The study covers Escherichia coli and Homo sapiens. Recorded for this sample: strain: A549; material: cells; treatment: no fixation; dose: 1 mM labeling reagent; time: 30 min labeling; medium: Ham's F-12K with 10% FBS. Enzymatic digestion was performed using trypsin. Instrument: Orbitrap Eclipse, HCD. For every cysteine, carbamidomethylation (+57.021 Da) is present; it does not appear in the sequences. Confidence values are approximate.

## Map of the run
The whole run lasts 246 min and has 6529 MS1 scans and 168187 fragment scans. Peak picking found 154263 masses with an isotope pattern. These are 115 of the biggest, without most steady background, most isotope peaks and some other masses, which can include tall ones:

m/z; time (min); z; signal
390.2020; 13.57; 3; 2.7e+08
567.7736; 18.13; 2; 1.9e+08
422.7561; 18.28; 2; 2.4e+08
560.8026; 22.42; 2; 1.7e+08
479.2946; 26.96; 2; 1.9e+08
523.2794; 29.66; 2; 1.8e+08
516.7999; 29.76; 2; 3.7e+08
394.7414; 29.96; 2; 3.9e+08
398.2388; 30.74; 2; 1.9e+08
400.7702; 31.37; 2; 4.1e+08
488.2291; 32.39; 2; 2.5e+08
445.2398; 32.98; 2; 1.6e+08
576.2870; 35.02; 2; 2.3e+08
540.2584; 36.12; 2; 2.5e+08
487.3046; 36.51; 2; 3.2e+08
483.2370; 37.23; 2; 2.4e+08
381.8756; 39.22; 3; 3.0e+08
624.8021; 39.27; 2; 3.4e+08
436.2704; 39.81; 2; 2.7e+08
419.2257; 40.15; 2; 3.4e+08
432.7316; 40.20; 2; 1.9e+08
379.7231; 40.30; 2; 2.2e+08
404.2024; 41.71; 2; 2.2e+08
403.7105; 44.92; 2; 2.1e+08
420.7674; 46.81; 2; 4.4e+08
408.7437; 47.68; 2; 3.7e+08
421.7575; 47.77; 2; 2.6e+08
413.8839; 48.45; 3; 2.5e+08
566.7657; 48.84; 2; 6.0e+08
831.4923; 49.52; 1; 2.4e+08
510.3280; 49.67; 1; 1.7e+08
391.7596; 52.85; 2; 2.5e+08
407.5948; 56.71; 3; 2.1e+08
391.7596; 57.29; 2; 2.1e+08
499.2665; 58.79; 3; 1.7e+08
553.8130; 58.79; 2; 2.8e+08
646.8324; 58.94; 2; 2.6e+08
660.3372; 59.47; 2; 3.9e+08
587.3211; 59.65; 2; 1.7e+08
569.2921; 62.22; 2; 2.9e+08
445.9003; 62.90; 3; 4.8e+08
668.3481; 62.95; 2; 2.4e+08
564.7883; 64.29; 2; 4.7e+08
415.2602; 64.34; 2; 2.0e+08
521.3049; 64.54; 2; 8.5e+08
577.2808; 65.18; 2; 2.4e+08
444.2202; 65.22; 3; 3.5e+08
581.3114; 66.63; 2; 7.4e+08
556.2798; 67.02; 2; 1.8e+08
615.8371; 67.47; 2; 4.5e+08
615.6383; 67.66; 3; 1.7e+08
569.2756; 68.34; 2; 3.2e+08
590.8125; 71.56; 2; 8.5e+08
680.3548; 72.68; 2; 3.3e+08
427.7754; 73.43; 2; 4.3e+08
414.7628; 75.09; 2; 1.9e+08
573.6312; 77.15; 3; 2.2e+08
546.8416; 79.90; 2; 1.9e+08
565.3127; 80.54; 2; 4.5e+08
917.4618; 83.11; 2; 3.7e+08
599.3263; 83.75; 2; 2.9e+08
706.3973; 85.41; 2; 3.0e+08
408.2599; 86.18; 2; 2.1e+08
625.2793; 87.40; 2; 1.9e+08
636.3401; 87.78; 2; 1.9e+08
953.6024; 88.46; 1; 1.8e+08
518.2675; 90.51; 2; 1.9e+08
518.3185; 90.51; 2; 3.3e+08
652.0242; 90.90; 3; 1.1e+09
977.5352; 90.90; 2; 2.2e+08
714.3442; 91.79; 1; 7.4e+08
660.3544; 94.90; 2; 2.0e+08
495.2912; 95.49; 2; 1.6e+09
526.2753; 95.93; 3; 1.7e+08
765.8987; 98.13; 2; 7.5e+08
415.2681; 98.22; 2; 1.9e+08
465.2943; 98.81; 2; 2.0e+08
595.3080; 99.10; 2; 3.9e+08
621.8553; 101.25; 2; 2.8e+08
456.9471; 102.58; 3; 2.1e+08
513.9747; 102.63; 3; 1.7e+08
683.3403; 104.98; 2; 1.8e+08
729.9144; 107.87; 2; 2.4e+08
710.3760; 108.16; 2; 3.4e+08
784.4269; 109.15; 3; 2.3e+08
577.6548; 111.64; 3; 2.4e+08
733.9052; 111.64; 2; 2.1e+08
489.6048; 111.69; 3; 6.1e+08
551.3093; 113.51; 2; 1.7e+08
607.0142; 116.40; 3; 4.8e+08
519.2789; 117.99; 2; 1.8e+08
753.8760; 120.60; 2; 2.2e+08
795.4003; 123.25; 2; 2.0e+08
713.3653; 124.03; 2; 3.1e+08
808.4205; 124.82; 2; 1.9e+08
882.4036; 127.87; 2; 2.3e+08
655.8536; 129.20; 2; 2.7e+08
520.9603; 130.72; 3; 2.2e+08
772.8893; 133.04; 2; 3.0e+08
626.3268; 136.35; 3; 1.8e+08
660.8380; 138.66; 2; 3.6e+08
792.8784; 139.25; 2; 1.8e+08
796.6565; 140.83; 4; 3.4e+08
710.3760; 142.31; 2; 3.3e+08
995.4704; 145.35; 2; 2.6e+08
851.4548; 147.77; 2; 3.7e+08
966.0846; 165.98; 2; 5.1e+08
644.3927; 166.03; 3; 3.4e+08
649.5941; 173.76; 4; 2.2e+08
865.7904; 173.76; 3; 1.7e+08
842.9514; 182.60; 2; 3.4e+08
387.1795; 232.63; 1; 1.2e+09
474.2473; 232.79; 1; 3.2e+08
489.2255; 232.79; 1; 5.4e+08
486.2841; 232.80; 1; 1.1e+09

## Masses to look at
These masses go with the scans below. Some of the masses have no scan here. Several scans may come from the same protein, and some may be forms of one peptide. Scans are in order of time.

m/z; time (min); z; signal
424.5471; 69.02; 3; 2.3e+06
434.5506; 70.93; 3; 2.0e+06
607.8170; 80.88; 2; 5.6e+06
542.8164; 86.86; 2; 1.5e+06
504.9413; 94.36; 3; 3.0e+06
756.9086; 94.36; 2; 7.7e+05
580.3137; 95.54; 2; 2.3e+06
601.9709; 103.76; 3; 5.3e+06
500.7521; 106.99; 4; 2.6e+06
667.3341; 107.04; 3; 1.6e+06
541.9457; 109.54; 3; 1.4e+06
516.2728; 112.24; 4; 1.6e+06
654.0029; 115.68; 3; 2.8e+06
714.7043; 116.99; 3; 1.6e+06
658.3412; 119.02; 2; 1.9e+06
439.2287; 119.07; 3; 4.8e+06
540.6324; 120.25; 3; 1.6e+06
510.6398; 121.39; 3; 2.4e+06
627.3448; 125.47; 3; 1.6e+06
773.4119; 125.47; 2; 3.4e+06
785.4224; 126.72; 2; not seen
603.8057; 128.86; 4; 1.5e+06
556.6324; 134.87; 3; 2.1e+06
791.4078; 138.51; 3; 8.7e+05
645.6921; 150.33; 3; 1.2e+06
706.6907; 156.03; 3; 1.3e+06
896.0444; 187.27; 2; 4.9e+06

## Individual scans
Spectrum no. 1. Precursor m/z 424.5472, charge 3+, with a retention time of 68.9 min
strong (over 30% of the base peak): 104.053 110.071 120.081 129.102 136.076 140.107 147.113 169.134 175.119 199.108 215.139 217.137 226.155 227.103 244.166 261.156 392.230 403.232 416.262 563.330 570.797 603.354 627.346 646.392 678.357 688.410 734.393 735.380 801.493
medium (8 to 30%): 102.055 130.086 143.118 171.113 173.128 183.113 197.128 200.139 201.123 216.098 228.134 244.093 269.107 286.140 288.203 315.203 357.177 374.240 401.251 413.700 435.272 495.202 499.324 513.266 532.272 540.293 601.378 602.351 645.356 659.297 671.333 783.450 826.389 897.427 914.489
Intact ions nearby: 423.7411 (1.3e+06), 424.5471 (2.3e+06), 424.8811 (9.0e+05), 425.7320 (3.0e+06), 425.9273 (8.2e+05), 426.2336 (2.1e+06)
Sequence: MPEMHFK[Propionyl]APK, fairly confident, 90%
Peak assignments: {"y1+": 147.113, "y2+": 244.166, "y3+": 315.203, "y4+": 499.324, "y5+": 646.392, "y6+": 783.450, "y6++": 392.230, "y7+": 914.489, "y9++": 570.797, "y1-H2O+": 129.102, "y1-NH3+": 130.086, "y2-H2O+": 226.155, "y8-H2O++": 513.266, "int FK[Propionyl]A": 403.232, "int PEMH": 495.202, "int HFK[Propionyl]A": 540.293, "int PEMHFK[Propionyl]": 826.389, "E immonium": 102.055, "M immonium": 104.053, "H immonium": 110.071, "F immonium": 120.081}

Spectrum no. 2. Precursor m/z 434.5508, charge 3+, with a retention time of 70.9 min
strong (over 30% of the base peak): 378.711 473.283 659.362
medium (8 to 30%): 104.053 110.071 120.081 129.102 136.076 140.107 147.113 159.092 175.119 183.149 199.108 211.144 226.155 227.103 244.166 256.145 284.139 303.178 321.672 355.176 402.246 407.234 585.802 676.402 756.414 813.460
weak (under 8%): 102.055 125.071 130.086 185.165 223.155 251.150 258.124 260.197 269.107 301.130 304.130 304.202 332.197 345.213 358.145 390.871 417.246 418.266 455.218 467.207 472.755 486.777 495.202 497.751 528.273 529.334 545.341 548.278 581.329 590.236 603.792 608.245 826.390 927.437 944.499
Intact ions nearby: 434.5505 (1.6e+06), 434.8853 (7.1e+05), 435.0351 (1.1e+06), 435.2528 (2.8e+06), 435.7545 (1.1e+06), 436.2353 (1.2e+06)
Sequence: MPEMHFK[Propionyl]TPK, fairly confident, 90%
Peak assignments: {"y1+": 147.113, "y2+": 244.166, "y3+": 345.213, "y4+": 529.334, "y5+": 676.402, "y6+": 813.460, "y6++": 407.234, "y7+": 944.499, "y7++": 472.755, "y9++": 585.802, "y9+++": 390.871, "b3+": 358.145, "y1-H2O+": 129.102, "y1-NH3+": 130.086, "y2-H2O+": 226.155, "y8-H2O++": 528.273, "int PEMH": 495.202, "int PEMHFK[Propionyl]": 826.390, "E immonium": 102.055, "M immonium": 104.053, "H immonium": 110.071, "F immonium": 120.081}

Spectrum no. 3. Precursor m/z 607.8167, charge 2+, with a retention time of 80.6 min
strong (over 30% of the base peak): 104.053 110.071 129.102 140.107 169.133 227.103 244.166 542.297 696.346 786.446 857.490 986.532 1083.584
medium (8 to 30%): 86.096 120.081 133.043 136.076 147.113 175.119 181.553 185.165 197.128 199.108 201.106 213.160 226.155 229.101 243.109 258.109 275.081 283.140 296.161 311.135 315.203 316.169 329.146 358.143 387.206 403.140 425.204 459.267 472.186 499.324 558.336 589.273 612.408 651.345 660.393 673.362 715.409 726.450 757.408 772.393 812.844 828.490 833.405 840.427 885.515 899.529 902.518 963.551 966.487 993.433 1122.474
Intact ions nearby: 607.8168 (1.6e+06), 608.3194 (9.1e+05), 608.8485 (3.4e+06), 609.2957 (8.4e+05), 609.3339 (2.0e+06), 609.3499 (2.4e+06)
Sequence: MPEMNIK[Propionyl]APK, fairly confident, 90%
Peak assignments: {"y1+": 147.113, "y2+": 244.166, "y3+": 315.203, "y4+": 499.324, "y5+": 612.408, "y6+": 726.450, "y7+": 857.490, "y8+": 986.532, "y9+": 1083.584, "y9++": 542.297, "b2+": 229.101, "b3+": 358.143, "y1-H2O+": 129.102, "y2-H2O+": 226.155, "a2+": 201.106, "int PEMN": 472.186, "L/I immonium": 86.096, "M immonium": 104.053}

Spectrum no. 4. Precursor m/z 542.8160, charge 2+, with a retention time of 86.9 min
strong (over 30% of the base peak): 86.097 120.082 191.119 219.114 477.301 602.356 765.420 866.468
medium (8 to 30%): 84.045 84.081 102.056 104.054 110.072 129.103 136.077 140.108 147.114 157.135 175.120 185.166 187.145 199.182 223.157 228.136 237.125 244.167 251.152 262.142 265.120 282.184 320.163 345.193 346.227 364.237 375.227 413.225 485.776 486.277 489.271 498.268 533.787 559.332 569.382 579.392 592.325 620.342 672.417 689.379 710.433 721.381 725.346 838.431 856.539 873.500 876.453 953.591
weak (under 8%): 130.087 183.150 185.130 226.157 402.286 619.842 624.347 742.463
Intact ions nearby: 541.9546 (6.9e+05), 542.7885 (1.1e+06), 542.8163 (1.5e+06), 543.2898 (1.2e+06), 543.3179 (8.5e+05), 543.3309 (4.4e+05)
Sequence: MPK[Propionyl]IK[Propionyl]MPK, fairly confident, 90%
Peak assignments: {"y1+": 147.114, "y2+": 244.167, "y4+": 559.332, "y5+": 672.417, "y6+": 856.539, "y7+": 953.591, "y7++": 477.301, "b3+": 413.225, "b5+": 710.433, "y1-H2O+": 129.103, "y1-NH3+": 130.087, "y2-H2O+": 226.157, "int PK[Propionyl]IK[Propionyl]": 579.392, "K-NH3 immonium": 84.081, "L/I immonium": 86.097, "M immonium": 104.054}

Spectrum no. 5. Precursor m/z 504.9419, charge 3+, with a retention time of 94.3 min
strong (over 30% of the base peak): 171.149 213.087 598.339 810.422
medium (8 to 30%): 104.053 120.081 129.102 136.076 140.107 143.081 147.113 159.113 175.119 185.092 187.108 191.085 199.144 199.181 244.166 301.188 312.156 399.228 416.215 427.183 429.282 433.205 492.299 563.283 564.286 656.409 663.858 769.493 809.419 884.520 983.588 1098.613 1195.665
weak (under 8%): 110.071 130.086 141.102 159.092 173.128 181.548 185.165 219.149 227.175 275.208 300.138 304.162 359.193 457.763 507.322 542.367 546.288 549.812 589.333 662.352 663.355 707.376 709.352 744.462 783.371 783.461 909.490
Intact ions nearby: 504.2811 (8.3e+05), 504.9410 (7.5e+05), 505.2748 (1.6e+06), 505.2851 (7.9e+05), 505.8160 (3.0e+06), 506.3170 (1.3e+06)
Sequence: VSMPDVDLNLKGPK, confident, 99%
Peak assignments: {"y1+": 147.113, "y2+": 244.166, "y3+": 301.188, "y4+": 429.282, "y5+": 542.367, "y6+": 656.409, "y7+": 769.493, "y8+": 884.520, "y9+": 983.588, "y9++": 492.299, "y10+": 1098.613, "y10++": 549.812, "y11+": 1195.665, "y11++": 598.339, "y11+++": 399.228, "y12++": 663.858, "y13++": 707.376, "b2+": 187.108, "y1-H2O+": 129.102, "y1-NH3+": 130.086, "y11-H2O++": 589.333, "b3-H2O+": 300.138, "a2+": 159.113, "int PD-CO": 185.092, "int PD": 213.087, "int PDV": 312.156, "int PDVD": 427.183, "M immonium": 104.053}
Looks chimeric with: VVFVFGPDK, 2+, precursor 504.28. Ions: b2+ 199.144, y3+ 359.193, y4+ 416.215, y5+ 563.283, y6+ 662.352, y7+ 809.419

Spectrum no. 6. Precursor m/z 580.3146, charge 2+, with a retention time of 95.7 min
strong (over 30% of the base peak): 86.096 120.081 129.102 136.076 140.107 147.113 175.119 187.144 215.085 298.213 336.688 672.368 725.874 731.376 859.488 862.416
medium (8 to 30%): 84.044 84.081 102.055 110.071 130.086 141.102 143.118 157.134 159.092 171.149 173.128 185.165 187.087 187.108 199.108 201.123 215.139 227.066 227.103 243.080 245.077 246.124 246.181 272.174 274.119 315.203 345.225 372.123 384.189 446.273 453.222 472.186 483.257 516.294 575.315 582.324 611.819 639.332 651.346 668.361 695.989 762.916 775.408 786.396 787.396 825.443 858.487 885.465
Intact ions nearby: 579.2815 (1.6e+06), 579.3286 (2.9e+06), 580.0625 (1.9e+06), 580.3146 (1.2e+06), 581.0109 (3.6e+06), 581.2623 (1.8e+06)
Sequence: LK[Propionyl]MPEMNIK, fairly confident, 90%
Peak assignments: {"y1+": 147.113, "y6+": 731.376, "y7+": 862.416, "b2+": 298.213, "b6+": 786.396, "y1-H2O+": 129.102, "y1-NH3+": 130.086, "E-H2O immonium": 84.044, "K-NH3 immonium": 84.081, "L/I immonium": 86.096, "E immonium": 102.055}

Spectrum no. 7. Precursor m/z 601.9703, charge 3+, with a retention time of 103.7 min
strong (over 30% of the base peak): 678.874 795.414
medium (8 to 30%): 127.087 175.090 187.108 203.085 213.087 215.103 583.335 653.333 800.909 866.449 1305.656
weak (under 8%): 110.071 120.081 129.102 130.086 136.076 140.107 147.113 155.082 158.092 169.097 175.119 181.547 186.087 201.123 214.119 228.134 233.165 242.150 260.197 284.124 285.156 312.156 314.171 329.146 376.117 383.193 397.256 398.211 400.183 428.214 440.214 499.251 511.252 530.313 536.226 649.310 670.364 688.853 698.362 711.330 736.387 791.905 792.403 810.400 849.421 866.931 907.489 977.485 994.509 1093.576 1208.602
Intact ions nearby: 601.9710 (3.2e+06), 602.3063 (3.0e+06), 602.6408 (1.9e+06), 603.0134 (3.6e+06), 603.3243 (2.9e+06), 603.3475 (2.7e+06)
Sequence: VDVNAPDVQAPDWHLK, confident, 99%
Peak assignments: {"y1+": 147.113, "y2+": 260.197, "y3+": 397.256, "y4+": 583.335, "y5+": 698.362, "y6+": 795.414, "y6++": 398.211, "y7+": 866.449, "y8+": 994.509, "y9+": 1093.576, "y10+": 1208.602, "y11+": 1305.656, "y11++": 653.333, "y12++": 688.853, "b2+": 215.103, "b3+": 314.171, "b4+": 428.214, "b5+": 499.251, "b7+": 711.330, "b8+": 810.400, "y1-H2O+": 129.102, "y1-NH3+": 130.086, "y7-NH3+": 849.421, "y8-NH3+": 977.485, "a2+": 187.108, "int APD": 284.124, "int VNA": 285.156, "int PDV": 312.156, "int DVN": 329.146, "int APDV": 383.193, "int DVNA": 400.183, "int PDVQ": 440.214, "int PDVQA": 511.252, "int PDWH": 536.226, "int PDWHL": 649.310, "H immonium": 110.071}

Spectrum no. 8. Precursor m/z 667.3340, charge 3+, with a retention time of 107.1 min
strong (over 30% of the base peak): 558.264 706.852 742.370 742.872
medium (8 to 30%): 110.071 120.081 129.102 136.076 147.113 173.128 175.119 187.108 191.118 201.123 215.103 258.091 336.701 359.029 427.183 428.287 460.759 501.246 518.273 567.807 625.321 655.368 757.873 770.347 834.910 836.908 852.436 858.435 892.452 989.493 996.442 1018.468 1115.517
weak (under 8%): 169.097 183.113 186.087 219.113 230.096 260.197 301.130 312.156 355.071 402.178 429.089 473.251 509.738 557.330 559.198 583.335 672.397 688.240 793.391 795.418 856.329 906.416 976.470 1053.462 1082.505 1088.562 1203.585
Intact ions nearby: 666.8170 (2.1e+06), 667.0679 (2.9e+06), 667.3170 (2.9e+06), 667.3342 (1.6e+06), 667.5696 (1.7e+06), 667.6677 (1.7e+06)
Sequence: VDISAPDVDVHGPDWHLK, confident, 99%
Peak assignments: {"y1+": 147.113, "y2+": 260.197, "y4+": 583.335, "y6+": 795.418, "y7+": 852.436, "y8+": 989.493, "y9+": 1088.562, "y10+": 1203.585, "y13++": 757.873, "y14++": 793.391, "y15++": 836.908, "b2+": 215.103, "y1-H2O+": 129.102, "a2+": 187.108, "H immonium": 110.071}
Looks chimeric with: VTYHPDGPEGQAYDVDFTPPFRR, 4+, precursor 666.82. Ions: y1+ 175.119, b2+ 201.123, b4+ 501.246, y5+ 672.397, b7+ 770.347, b9+ 996.442, b10+ 1053.462

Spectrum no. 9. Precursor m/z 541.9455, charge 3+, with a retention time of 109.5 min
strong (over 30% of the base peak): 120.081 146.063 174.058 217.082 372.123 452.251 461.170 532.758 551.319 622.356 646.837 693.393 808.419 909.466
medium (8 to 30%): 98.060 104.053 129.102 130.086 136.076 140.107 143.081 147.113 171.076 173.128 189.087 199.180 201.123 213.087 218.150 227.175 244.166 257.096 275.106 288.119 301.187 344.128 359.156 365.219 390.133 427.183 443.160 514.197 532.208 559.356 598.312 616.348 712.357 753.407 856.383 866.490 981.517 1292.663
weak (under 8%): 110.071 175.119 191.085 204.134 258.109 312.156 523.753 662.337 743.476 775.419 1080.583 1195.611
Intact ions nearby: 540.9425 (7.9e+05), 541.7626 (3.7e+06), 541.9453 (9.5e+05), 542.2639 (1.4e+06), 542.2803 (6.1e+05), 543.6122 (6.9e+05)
Sequence: ISMPDVDLHMK[Propionyl]GPK, fairly confident, 90%
Peak assignments: {"y1+": 147.113, "y2+": 244.166, "y3+": 301.187, "y5+": 616.348, "y6+": 753.407, "y7+": 866.490, "y8+": 981.517, "y9+": 1080.583, "y10+": 1195.611, "y10++": 598.312, "y11+": 1292.663, "y11++": 646.837, "y12++": 712.357, "b2+": 201.123, "y1-H2O+": 129.102, "y1-NH3+": 130.086, "a2+": 173.128, "int PDV": 312.156, "int MPD": 344.128, "int PDVD": 427.183, "M immonium": 104.053, "H immonium": 110.071}

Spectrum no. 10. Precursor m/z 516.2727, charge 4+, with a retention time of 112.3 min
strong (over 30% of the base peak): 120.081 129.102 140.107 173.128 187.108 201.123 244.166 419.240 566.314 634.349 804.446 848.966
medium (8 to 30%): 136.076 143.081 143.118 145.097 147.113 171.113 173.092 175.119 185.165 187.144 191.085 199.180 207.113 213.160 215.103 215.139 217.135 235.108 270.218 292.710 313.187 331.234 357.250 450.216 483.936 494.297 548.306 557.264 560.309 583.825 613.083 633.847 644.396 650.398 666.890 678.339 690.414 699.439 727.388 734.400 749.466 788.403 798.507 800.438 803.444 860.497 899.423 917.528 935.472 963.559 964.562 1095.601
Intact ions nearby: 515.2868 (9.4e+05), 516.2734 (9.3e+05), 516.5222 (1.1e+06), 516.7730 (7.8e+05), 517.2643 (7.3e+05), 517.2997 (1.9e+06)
Sequence: FSMPGFKGEGPEVDVKLPK, confident, 99%
Peak assignments: {"y1+": 147.113, "y2+": 244.166, "y3+": 357.250, "y5++": 292.710, "y6+": 699.439, "y7+": 798.507, "y12++": 634.349, "y15++": 800.438, "y16++": 848.966, "y16+++": 566.314, "b2+": 235.108, "y1-H2O+": 129.102, "a2+": 207.113, "F immonium": 120.081}

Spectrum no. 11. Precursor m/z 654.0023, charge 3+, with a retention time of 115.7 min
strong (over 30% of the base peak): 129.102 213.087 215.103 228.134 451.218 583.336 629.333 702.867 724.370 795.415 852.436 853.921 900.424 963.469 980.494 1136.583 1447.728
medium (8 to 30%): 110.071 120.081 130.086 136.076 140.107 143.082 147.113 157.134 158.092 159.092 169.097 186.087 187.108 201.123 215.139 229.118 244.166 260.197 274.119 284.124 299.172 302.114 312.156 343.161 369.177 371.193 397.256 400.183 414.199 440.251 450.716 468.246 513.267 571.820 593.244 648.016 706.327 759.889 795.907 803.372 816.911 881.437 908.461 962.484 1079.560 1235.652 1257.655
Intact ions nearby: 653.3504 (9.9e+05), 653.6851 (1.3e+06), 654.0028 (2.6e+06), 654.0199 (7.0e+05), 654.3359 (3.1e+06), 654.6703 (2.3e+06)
Sequence: VDINAPDVGVQGPDWHLK, confident, 99%
Peak assignments: {"y1+": 147.113, "y2+": 260.197, "y3+": 397.256, "y4+": 583.336, "y6+": 795.415, "y7+": 852.436, "y9+": 1079.560, "y10+": 1136.583, "y11+": 1235.652, "y13+": 1447.728, "y13++": 724.370, "y14++": 759.889, "y15++": 816.911, "b2+": 215.103, "b5+": 513.267, "b9+": 881.437, "y1-H2O+": 129.102, "y1-NH3+": 130.086, "a2+": 187.108, "p++": 980.494, "int NA-CO": 158.092, "int AP": 169.097, "int NA": 186.087, "int DI-CO": 201.123, "int PD": 213.087, "int IN": 228.134, "int DI": 229.118, "int DW-CO": 274.119, "int APD": 284.124, "int INA": 299.172, "int DW": 302.114, "int PDV": 312.156, "int DIN": 343.161, "int PDVG": 369.177, "int DVGV": 371.193, "int DINA": 414.199, "int PDVGV": 468.246, "H immonium": 110.071, "W immonium": 159.092}

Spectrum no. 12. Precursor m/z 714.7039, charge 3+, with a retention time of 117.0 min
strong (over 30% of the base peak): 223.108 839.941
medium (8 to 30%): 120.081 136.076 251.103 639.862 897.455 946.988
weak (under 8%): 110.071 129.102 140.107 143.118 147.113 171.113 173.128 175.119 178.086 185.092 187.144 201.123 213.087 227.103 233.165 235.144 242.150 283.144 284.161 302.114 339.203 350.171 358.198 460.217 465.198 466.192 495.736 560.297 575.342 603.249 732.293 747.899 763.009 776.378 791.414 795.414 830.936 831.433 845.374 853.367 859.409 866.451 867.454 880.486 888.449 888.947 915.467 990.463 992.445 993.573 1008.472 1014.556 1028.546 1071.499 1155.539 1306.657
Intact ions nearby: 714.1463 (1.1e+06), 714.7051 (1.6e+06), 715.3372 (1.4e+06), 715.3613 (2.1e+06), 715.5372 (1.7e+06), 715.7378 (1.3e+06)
Sequence: GPK[Propionyl]VDVNAPDVQAPDWHLK, tentative, 40%
Peak assignments: {"y1+": 147.113, "y6+": 795.414, "y7+": 866.451, "b3+": 339.203, "y1-H2O+": 129.102, "H immonium": 110.071}

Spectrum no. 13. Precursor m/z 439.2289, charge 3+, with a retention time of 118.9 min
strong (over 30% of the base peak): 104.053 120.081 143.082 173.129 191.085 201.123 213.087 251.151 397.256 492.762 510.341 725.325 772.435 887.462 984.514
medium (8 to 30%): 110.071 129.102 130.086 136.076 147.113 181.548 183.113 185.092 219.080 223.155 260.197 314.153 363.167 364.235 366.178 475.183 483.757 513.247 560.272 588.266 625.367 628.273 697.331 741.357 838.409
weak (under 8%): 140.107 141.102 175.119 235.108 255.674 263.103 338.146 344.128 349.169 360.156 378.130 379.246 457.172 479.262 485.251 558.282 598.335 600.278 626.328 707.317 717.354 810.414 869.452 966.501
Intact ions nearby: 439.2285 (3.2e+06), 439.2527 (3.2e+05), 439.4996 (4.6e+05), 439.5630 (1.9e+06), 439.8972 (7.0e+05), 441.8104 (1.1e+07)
Sequence: ISMPDFDLHLK, confident, 99%
Peak assignments: {"y1+": 147.113, "y2+": 260.197, "y3+": 397.256, "y4+": 510.341, "y4++": 255.674, "y5+": 625.367, "y6+": 772.435, "y7+": 887.462, "y8+": 984.514, "y8++": 492.762, "y9++": 558.282, "b2+": 201.123, "y1-H2O+": 129.102, "y1-NH3+": 130.086, "y3-H2O+": 379.246, "y7-H2O+": 869.452, "y8-H2O+": 966.501, "y8-H2O++": 483.757, "b2-H2O+": 183.113, "b3-H2O+": 314.153, "a2+": 173.129, "int PD-CO": 185.092, "int SM-CO": 191.085, "int PD": 213.087, "int SM": 219.080, "int LH-CO": 223.155, "int DF-CO": 235.108, "int LH": 251.151, "int DF": 263.103, "int MPD": 344.128, "int PDF": 360.156, "int LHL": 364.235, "int DLH": 366.178, "int DFD": 378.130, "int PDFD": 475.183, "int DLHL": 479.262, "int FDLH": 513.247, "int PDFDL": 588.266, "int PDFDLH": 725.325, "M immonium": 104.053, "H immonium": 110.071, "F immonium": 120.081}

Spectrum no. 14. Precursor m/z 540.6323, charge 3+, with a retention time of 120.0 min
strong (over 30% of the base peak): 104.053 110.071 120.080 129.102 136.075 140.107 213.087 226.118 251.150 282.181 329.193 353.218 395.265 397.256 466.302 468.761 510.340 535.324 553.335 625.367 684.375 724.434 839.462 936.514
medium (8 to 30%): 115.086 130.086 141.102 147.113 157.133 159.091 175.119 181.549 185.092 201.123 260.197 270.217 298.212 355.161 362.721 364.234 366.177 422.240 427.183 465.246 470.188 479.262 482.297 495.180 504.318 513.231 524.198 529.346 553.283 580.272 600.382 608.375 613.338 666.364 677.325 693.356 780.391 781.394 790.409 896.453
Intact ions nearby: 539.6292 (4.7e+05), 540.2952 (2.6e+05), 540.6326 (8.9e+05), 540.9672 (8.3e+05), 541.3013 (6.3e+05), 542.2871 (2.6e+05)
Sequence: not identified

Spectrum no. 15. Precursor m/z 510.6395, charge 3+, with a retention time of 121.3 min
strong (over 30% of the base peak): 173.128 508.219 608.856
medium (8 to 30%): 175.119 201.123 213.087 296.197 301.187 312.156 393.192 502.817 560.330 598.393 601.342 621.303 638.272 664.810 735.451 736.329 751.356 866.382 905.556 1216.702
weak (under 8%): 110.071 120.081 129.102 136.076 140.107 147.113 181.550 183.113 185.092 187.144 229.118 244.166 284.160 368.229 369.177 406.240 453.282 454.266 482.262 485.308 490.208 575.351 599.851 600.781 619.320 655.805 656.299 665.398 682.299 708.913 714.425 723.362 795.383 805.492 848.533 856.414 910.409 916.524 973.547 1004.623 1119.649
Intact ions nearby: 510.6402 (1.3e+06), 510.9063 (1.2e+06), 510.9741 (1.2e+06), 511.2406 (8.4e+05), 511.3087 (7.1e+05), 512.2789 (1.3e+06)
Sequence: ISIPDVGLHLK[Propionyl]GPK, fairly confident, 90%
Peak assignments: {"y1+": 147.113, "y2+": 244.166, "y3+": 301.187, "y4+": 485.308, "y5+": 598.393, "y6+": 735.451, "y6++": 368.229, "y7+": 848.533, "y8+": 905.556, "y8++": 453.282, "y9+": 1004.623, "y9++": 502.817, "y10+": 1119.649, "y10++": 560.330, "y11+": 1216.702, "y11++": 608.856, "y11+++": 406.240, "y12++": 665.398, "y13++": 708.913, "b2+": 201.123, "y1-H2O+": 129.102, "y3-NH3+": 284.160, "y11-H2O++": 599.851, "b2-H2O+": 183.113, "b3-H2O+": 296.197, "a2+": 173.128, "int PD-CO": 185.092, "int PD": 213.087, "int PDV": 312.156, "int PDVG": 369.177, "int PDVGL": 482.262, "int PDVGLH": 619.320, "H immonium": 110.071}

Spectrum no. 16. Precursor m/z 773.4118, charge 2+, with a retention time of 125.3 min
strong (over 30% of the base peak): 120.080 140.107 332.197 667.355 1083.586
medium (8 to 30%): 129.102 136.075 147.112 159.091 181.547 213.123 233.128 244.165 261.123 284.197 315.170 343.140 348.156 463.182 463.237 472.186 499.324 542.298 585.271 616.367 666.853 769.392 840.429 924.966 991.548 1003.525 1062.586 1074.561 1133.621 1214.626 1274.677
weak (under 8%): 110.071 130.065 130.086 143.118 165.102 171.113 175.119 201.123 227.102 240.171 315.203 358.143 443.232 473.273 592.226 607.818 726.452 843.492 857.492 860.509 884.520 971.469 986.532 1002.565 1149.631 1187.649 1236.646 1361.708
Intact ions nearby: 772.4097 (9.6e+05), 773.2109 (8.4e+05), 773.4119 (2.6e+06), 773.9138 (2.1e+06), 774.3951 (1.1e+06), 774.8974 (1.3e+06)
Relative to scan 3, this peptide measures about 331.19 Da heavier. Shared peaks include scan 3's y2+, y3+, y4+, y6+, y7+, y8+, y9+ and y9++.
Sequence: FK[Propionyl]MPEMNIK[Propionyl]APK, fairly confident, 90%
Peak assignments: {"y1+": 147.112, "y2+": 244.165, "y3+": 315.203, "y4+": 499.324, "y6+": 726.452, "y7+": 857.492, "y8+": 986.532, "y9+": 1083.586, "y9++": 542.298, "y10+": 1214.626, "y10++": 607.818, "b2+": 332.197, "b3+": 463.237, "y1-H2O+": 129.102, "y1-NH3+": 130.086, "b2-NH3+": 315.170, "int PE": 227.102, "int MPE": 358.143, "int PEMN": 472.186, "int PEMNI": 585.271, "int PEMNIK[Propionyl]": 769.392, "F immonium": 120.080}

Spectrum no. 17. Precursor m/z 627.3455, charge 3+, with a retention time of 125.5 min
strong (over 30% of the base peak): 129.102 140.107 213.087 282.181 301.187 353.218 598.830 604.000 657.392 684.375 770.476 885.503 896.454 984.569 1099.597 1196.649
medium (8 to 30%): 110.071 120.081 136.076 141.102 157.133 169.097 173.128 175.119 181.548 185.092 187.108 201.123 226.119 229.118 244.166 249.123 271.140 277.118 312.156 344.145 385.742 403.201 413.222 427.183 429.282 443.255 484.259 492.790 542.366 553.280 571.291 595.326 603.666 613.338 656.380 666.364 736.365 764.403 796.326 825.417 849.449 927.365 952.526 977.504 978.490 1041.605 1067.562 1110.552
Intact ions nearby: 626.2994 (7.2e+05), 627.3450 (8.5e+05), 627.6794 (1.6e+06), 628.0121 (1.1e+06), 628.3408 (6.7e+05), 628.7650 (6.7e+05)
Sequence: no peptide assigned

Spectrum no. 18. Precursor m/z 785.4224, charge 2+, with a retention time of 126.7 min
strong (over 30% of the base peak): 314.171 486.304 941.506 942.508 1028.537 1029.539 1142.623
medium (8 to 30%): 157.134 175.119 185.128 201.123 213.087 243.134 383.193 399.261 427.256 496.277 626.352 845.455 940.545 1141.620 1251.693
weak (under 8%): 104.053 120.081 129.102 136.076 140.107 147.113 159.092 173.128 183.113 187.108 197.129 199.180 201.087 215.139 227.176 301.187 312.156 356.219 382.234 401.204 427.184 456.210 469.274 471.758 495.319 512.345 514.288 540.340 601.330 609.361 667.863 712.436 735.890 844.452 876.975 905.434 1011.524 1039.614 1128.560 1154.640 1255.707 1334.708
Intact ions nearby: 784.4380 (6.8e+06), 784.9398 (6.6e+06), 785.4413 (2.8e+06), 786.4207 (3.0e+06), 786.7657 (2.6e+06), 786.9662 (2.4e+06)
Sequence: VSMPDVDLNLK[Propionyl]GPK picked at isotope +1, tentative, 40%
Peak assignments: {"y1+": 147.113, "y3+": 301.187, "y6+": 712.436, "y8+": 940.545, "y9+": 1039.614, "y10+": 1154.640, "y11+": 1251.693, "y11++": 626.352, "b2+": 187.108, "y1-H2O+": 129.102, "M immonium": 104.053}

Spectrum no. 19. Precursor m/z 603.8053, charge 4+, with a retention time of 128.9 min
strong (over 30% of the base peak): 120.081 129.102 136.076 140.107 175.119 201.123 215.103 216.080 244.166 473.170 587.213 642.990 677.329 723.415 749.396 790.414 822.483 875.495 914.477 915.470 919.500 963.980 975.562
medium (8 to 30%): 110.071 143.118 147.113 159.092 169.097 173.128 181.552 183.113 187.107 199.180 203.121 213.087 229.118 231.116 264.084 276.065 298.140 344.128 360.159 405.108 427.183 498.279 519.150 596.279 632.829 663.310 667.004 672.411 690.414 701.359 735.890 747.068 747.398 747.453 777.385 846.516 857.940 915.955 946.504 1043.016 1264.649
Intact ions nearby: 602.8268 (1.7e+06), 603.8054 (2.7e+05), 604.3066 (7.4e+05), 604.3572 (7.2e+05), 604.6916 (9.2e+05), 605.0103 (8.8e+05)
Against scan 8, the neutral mass is about 412.21 Da heavier. Shared peaks include scan 8's b2+ and y1+. Shifted by that mass, divided by the ion's charge: scan 8's y2+ to 672.411 (y5+ here), y7+ to 1264.649 (y10+ here), y13++ to 963.980 (y16++ here), y15++ to 1043.016 (y18++ here).
Sequence: VDISAPDVDVHGPDWHLK[Propionyl]MPK, leaning, 80%
Peak assignments: {"y1+": 147.113, "y2+": 244.166, "y5+": 672.411, "y7++": 498.279, "y10+": 1264.649, "y10++": 632.829, "y11++": 701.359, "y14++": 857.940, "y16++": 963.980, "y16+++": 642.990, "y18++": 1043.016, "b2+": 215.103, "y1-H2O+": 129.102, "a2+": 187.107, "int PDVD": 427.183, "int PDVDVH": 663.310, "H immonium": 110.071, "W immonium": 159.092}

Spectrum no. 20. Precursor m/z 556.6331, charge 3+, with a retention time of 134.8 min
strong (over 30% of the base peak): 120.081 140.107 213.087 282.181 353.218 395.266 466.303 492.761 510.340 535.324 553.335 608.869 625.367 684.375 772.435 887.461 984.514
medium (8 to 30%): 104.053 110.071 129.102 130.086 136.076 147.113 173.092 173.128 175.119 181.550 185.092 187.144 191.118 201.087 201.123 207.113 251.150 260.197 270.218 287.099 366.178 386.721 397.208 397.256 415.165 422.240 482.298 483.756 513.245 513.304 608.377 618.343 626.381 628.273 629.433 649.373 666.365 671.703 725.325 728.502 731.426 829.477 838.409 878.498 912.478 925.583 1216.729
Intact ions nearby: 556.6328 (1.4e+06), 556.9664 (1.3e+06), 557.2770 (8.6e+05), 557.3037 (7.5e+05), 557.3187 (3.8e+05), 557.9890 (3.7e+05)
Sequence: unidentified

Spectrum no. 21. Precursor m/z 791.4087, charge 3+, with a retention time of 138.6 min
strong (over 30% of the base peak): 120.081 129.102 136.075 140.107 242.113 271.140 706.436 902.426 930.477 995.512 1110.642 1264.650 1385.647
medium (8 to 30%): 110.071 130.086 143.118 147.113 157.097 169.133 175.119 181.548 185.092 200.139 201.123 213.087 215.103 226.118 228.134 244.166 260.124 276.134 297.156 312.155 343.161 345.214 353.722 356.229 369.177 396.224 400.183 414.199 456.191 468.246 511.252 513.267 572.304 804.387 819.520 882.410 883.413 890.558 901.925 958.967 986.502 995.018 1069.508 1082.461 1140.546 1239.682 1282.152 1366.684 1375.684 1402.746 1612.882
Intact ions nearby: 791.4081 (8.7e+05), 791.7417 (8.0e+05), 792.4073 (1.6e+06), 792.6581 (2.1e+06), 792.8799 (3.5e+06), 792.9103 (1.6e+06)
Sequence: VDINAPDVGVQGPDWHLK[Propionyl]MPK, doubtful, 35%
Peak assignments: {"y1+": 147.113, "y2+": 244.166, "y10+": 1264.650, "y16++": 930.477, "b2+": 215.103, "b5+": 513.267, "y1-H2O+": 129.102, "y1-NH3+": 130.086, "y11-NH3+": 1375.684, "H immonium": 110.071}

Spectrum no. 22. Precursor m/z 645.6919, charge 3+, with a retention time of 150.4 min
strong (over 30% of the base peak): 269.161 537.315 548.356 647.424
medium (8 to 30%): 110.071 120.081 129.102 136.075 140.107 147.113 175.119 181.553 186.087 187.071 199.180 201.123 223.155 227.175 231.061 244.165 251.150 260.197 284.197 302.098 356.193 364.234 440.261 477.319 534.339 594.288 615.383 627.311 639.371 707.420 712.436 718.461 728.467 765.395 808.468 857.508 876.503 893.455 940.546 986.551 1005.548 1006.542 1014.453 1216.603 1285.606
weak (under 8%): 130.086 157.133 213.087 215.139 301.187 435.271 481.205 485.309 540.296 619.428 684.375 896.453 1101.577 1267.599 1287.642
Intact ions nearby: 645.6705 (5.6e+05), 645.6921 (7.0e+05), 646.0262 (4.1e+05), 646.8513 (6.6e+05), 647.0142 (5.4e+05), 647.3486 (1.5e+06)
Sequence: APK[Propionyl]ISMPDVDLNLK[Propionyl]GPK, doubtful, 35%
Peak assignments: {"y1+": 147.113, "y2+": 244.165, "y3+": 301.187, "y4+": 485.309, "y6+": 712.436, "y8+": 940.546, "b6+": 684.375, "b8+": 896.453, "y1-H2O+": 129.102, "y1-NH3+": 130.086}

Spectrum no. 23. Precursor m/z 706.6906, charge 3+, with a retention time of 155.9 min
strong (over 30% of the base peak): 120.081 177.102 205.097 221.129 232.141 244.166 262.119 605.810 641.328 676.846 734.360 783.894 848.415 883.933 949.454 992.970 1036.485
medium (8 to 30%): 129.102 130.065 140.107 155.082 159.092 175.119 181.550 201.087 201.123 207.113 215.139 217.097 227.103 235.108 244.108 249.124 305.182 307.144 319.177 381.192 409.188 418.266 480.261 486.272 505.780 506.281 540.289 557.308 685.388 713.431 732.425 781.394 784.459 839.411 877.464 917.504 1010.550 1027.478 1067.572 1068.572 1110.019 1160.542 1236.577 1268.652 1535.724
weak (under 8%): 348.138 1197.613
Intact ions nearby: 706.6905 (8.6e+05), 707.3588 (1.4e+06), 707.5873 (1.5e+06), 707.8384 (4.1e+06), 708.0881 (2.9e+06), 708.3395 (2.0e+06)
Sequence: FSM[Oxidation]PSLK[Propionyl]GEGPEVDVNLPK picked at isotope +2, tentative, 40%
Peak assignments: {"y2+": 244.166, "y6+": 685.388, "y7+": 784.459, "y9+": 1010.550, "y9++": 505.780, "y10+": 1067.572, "b2+": 235.108, "y1-H2O+": 129.102, "b2-H2O+": 217.097, "a2+": 207.113, "F immonium": 120.081, "y9++ isotope": 506.281, "y10+ isotope": 1068.572}

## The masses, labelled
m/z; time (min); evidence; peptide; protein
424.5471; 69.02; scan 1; MPEMHFK[Propionyl]APK; AHNAK
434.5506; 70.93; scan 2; MPEMHFK[Propionyl]TPK; AHNAK
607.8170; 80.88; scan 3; MPEMNIK[Propionyl]APK; AHNAK
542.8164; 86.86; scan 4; MPK[Propionyl]IK[Propionyl]MPK; AHNAK
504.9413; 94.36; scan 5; VSMPDVDLNLKGPK; AHNAK
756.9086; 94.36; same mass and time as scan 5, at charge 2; VSMPDVDLNLKGPK; AHNAK
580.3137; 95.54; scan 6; LK[Propionyl]MPEMNIK; AHNAK
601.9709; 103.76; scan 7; VDVNAPDVQAPDWHLK; AHNAK
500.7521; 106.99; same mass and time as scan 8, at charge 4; VDISAPDVDVHGPDWHLK; AHNAK
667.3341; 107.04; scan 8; VDISAPDVDVHGPDWHLK; AHNAK
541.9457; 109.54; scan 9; ISMPDVDLHMK[Propionyl]GPK; AHNAK
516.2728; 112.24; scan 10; FSMPGFKGEGPEVDVKLPK; AHNAK
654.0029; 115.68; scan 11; VDINAPDVGVQGPDWHLK; AHNAK
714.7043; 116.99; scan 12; GPK[Propionyl]VDVNAPDVQAPDWHLK (only a guess); AHNAK, if the peptide is right
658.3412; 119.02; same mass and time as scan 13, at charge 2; ISMPDFDLHLK; AHNAK
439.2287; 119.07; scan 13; ISMPDFDLHLK; AHNAK
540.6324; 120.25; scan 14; unknown; -
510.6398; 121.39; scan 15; ISIPDVGLHLK[Propionyl]GPK; AHNAK
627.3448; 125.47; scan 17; unknown; -
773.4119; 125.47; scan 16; FK[Propionyl]MPEMNIK[Propionyl]APK; AHNAK
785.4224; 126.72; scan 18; VSMPDVDLNLK[Propionyl]GPK picked at isotope +1 (only a guess); AHNAK, if the peptide is right
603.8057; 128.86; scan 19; VDISAPDVDVHGPDWHLK[Propionyl]MPK (uncertain); AHNAK, if the peptide is right
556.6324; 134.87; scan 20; unknown; -
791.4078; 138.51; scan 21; VDINAPDVGVQGPDWHLK[Propionyl]MPK (only a guess); AHNAK, if the peptide is right
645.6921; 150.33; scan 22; APK[Propionyl]ISMPDVDLNLK[Propionyl]GPK (only a guess); AHNAK, if the peptide is right
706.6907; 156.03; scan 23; FSM[Oxidation]PSLK[Propionyl]GEGPEVDVNLPK picked at isotope +2 (only a guess); AHNAK, if the peptide is right
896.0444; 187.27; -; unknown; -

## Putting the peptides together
- Scans 1, 2, 3, 4, 5, 6, 7, 8, 9, 10, 11, 13, 15 and 16: 14 peptides of Neuroblast differentiation-associated protein AHNAK (AHNAK, Q09666). These scans cover residues 934-959, 998-1005, 1185-1194, 1313-1322, 1364-1381, 1390-1408, 1451-1464, 1781-1794, 2494-2509, 2567-2575, 2579-2589 and 2620-2637 of its 5890 residues. Scans 12, 18, 19, 21, 22 and 23 may belong here too.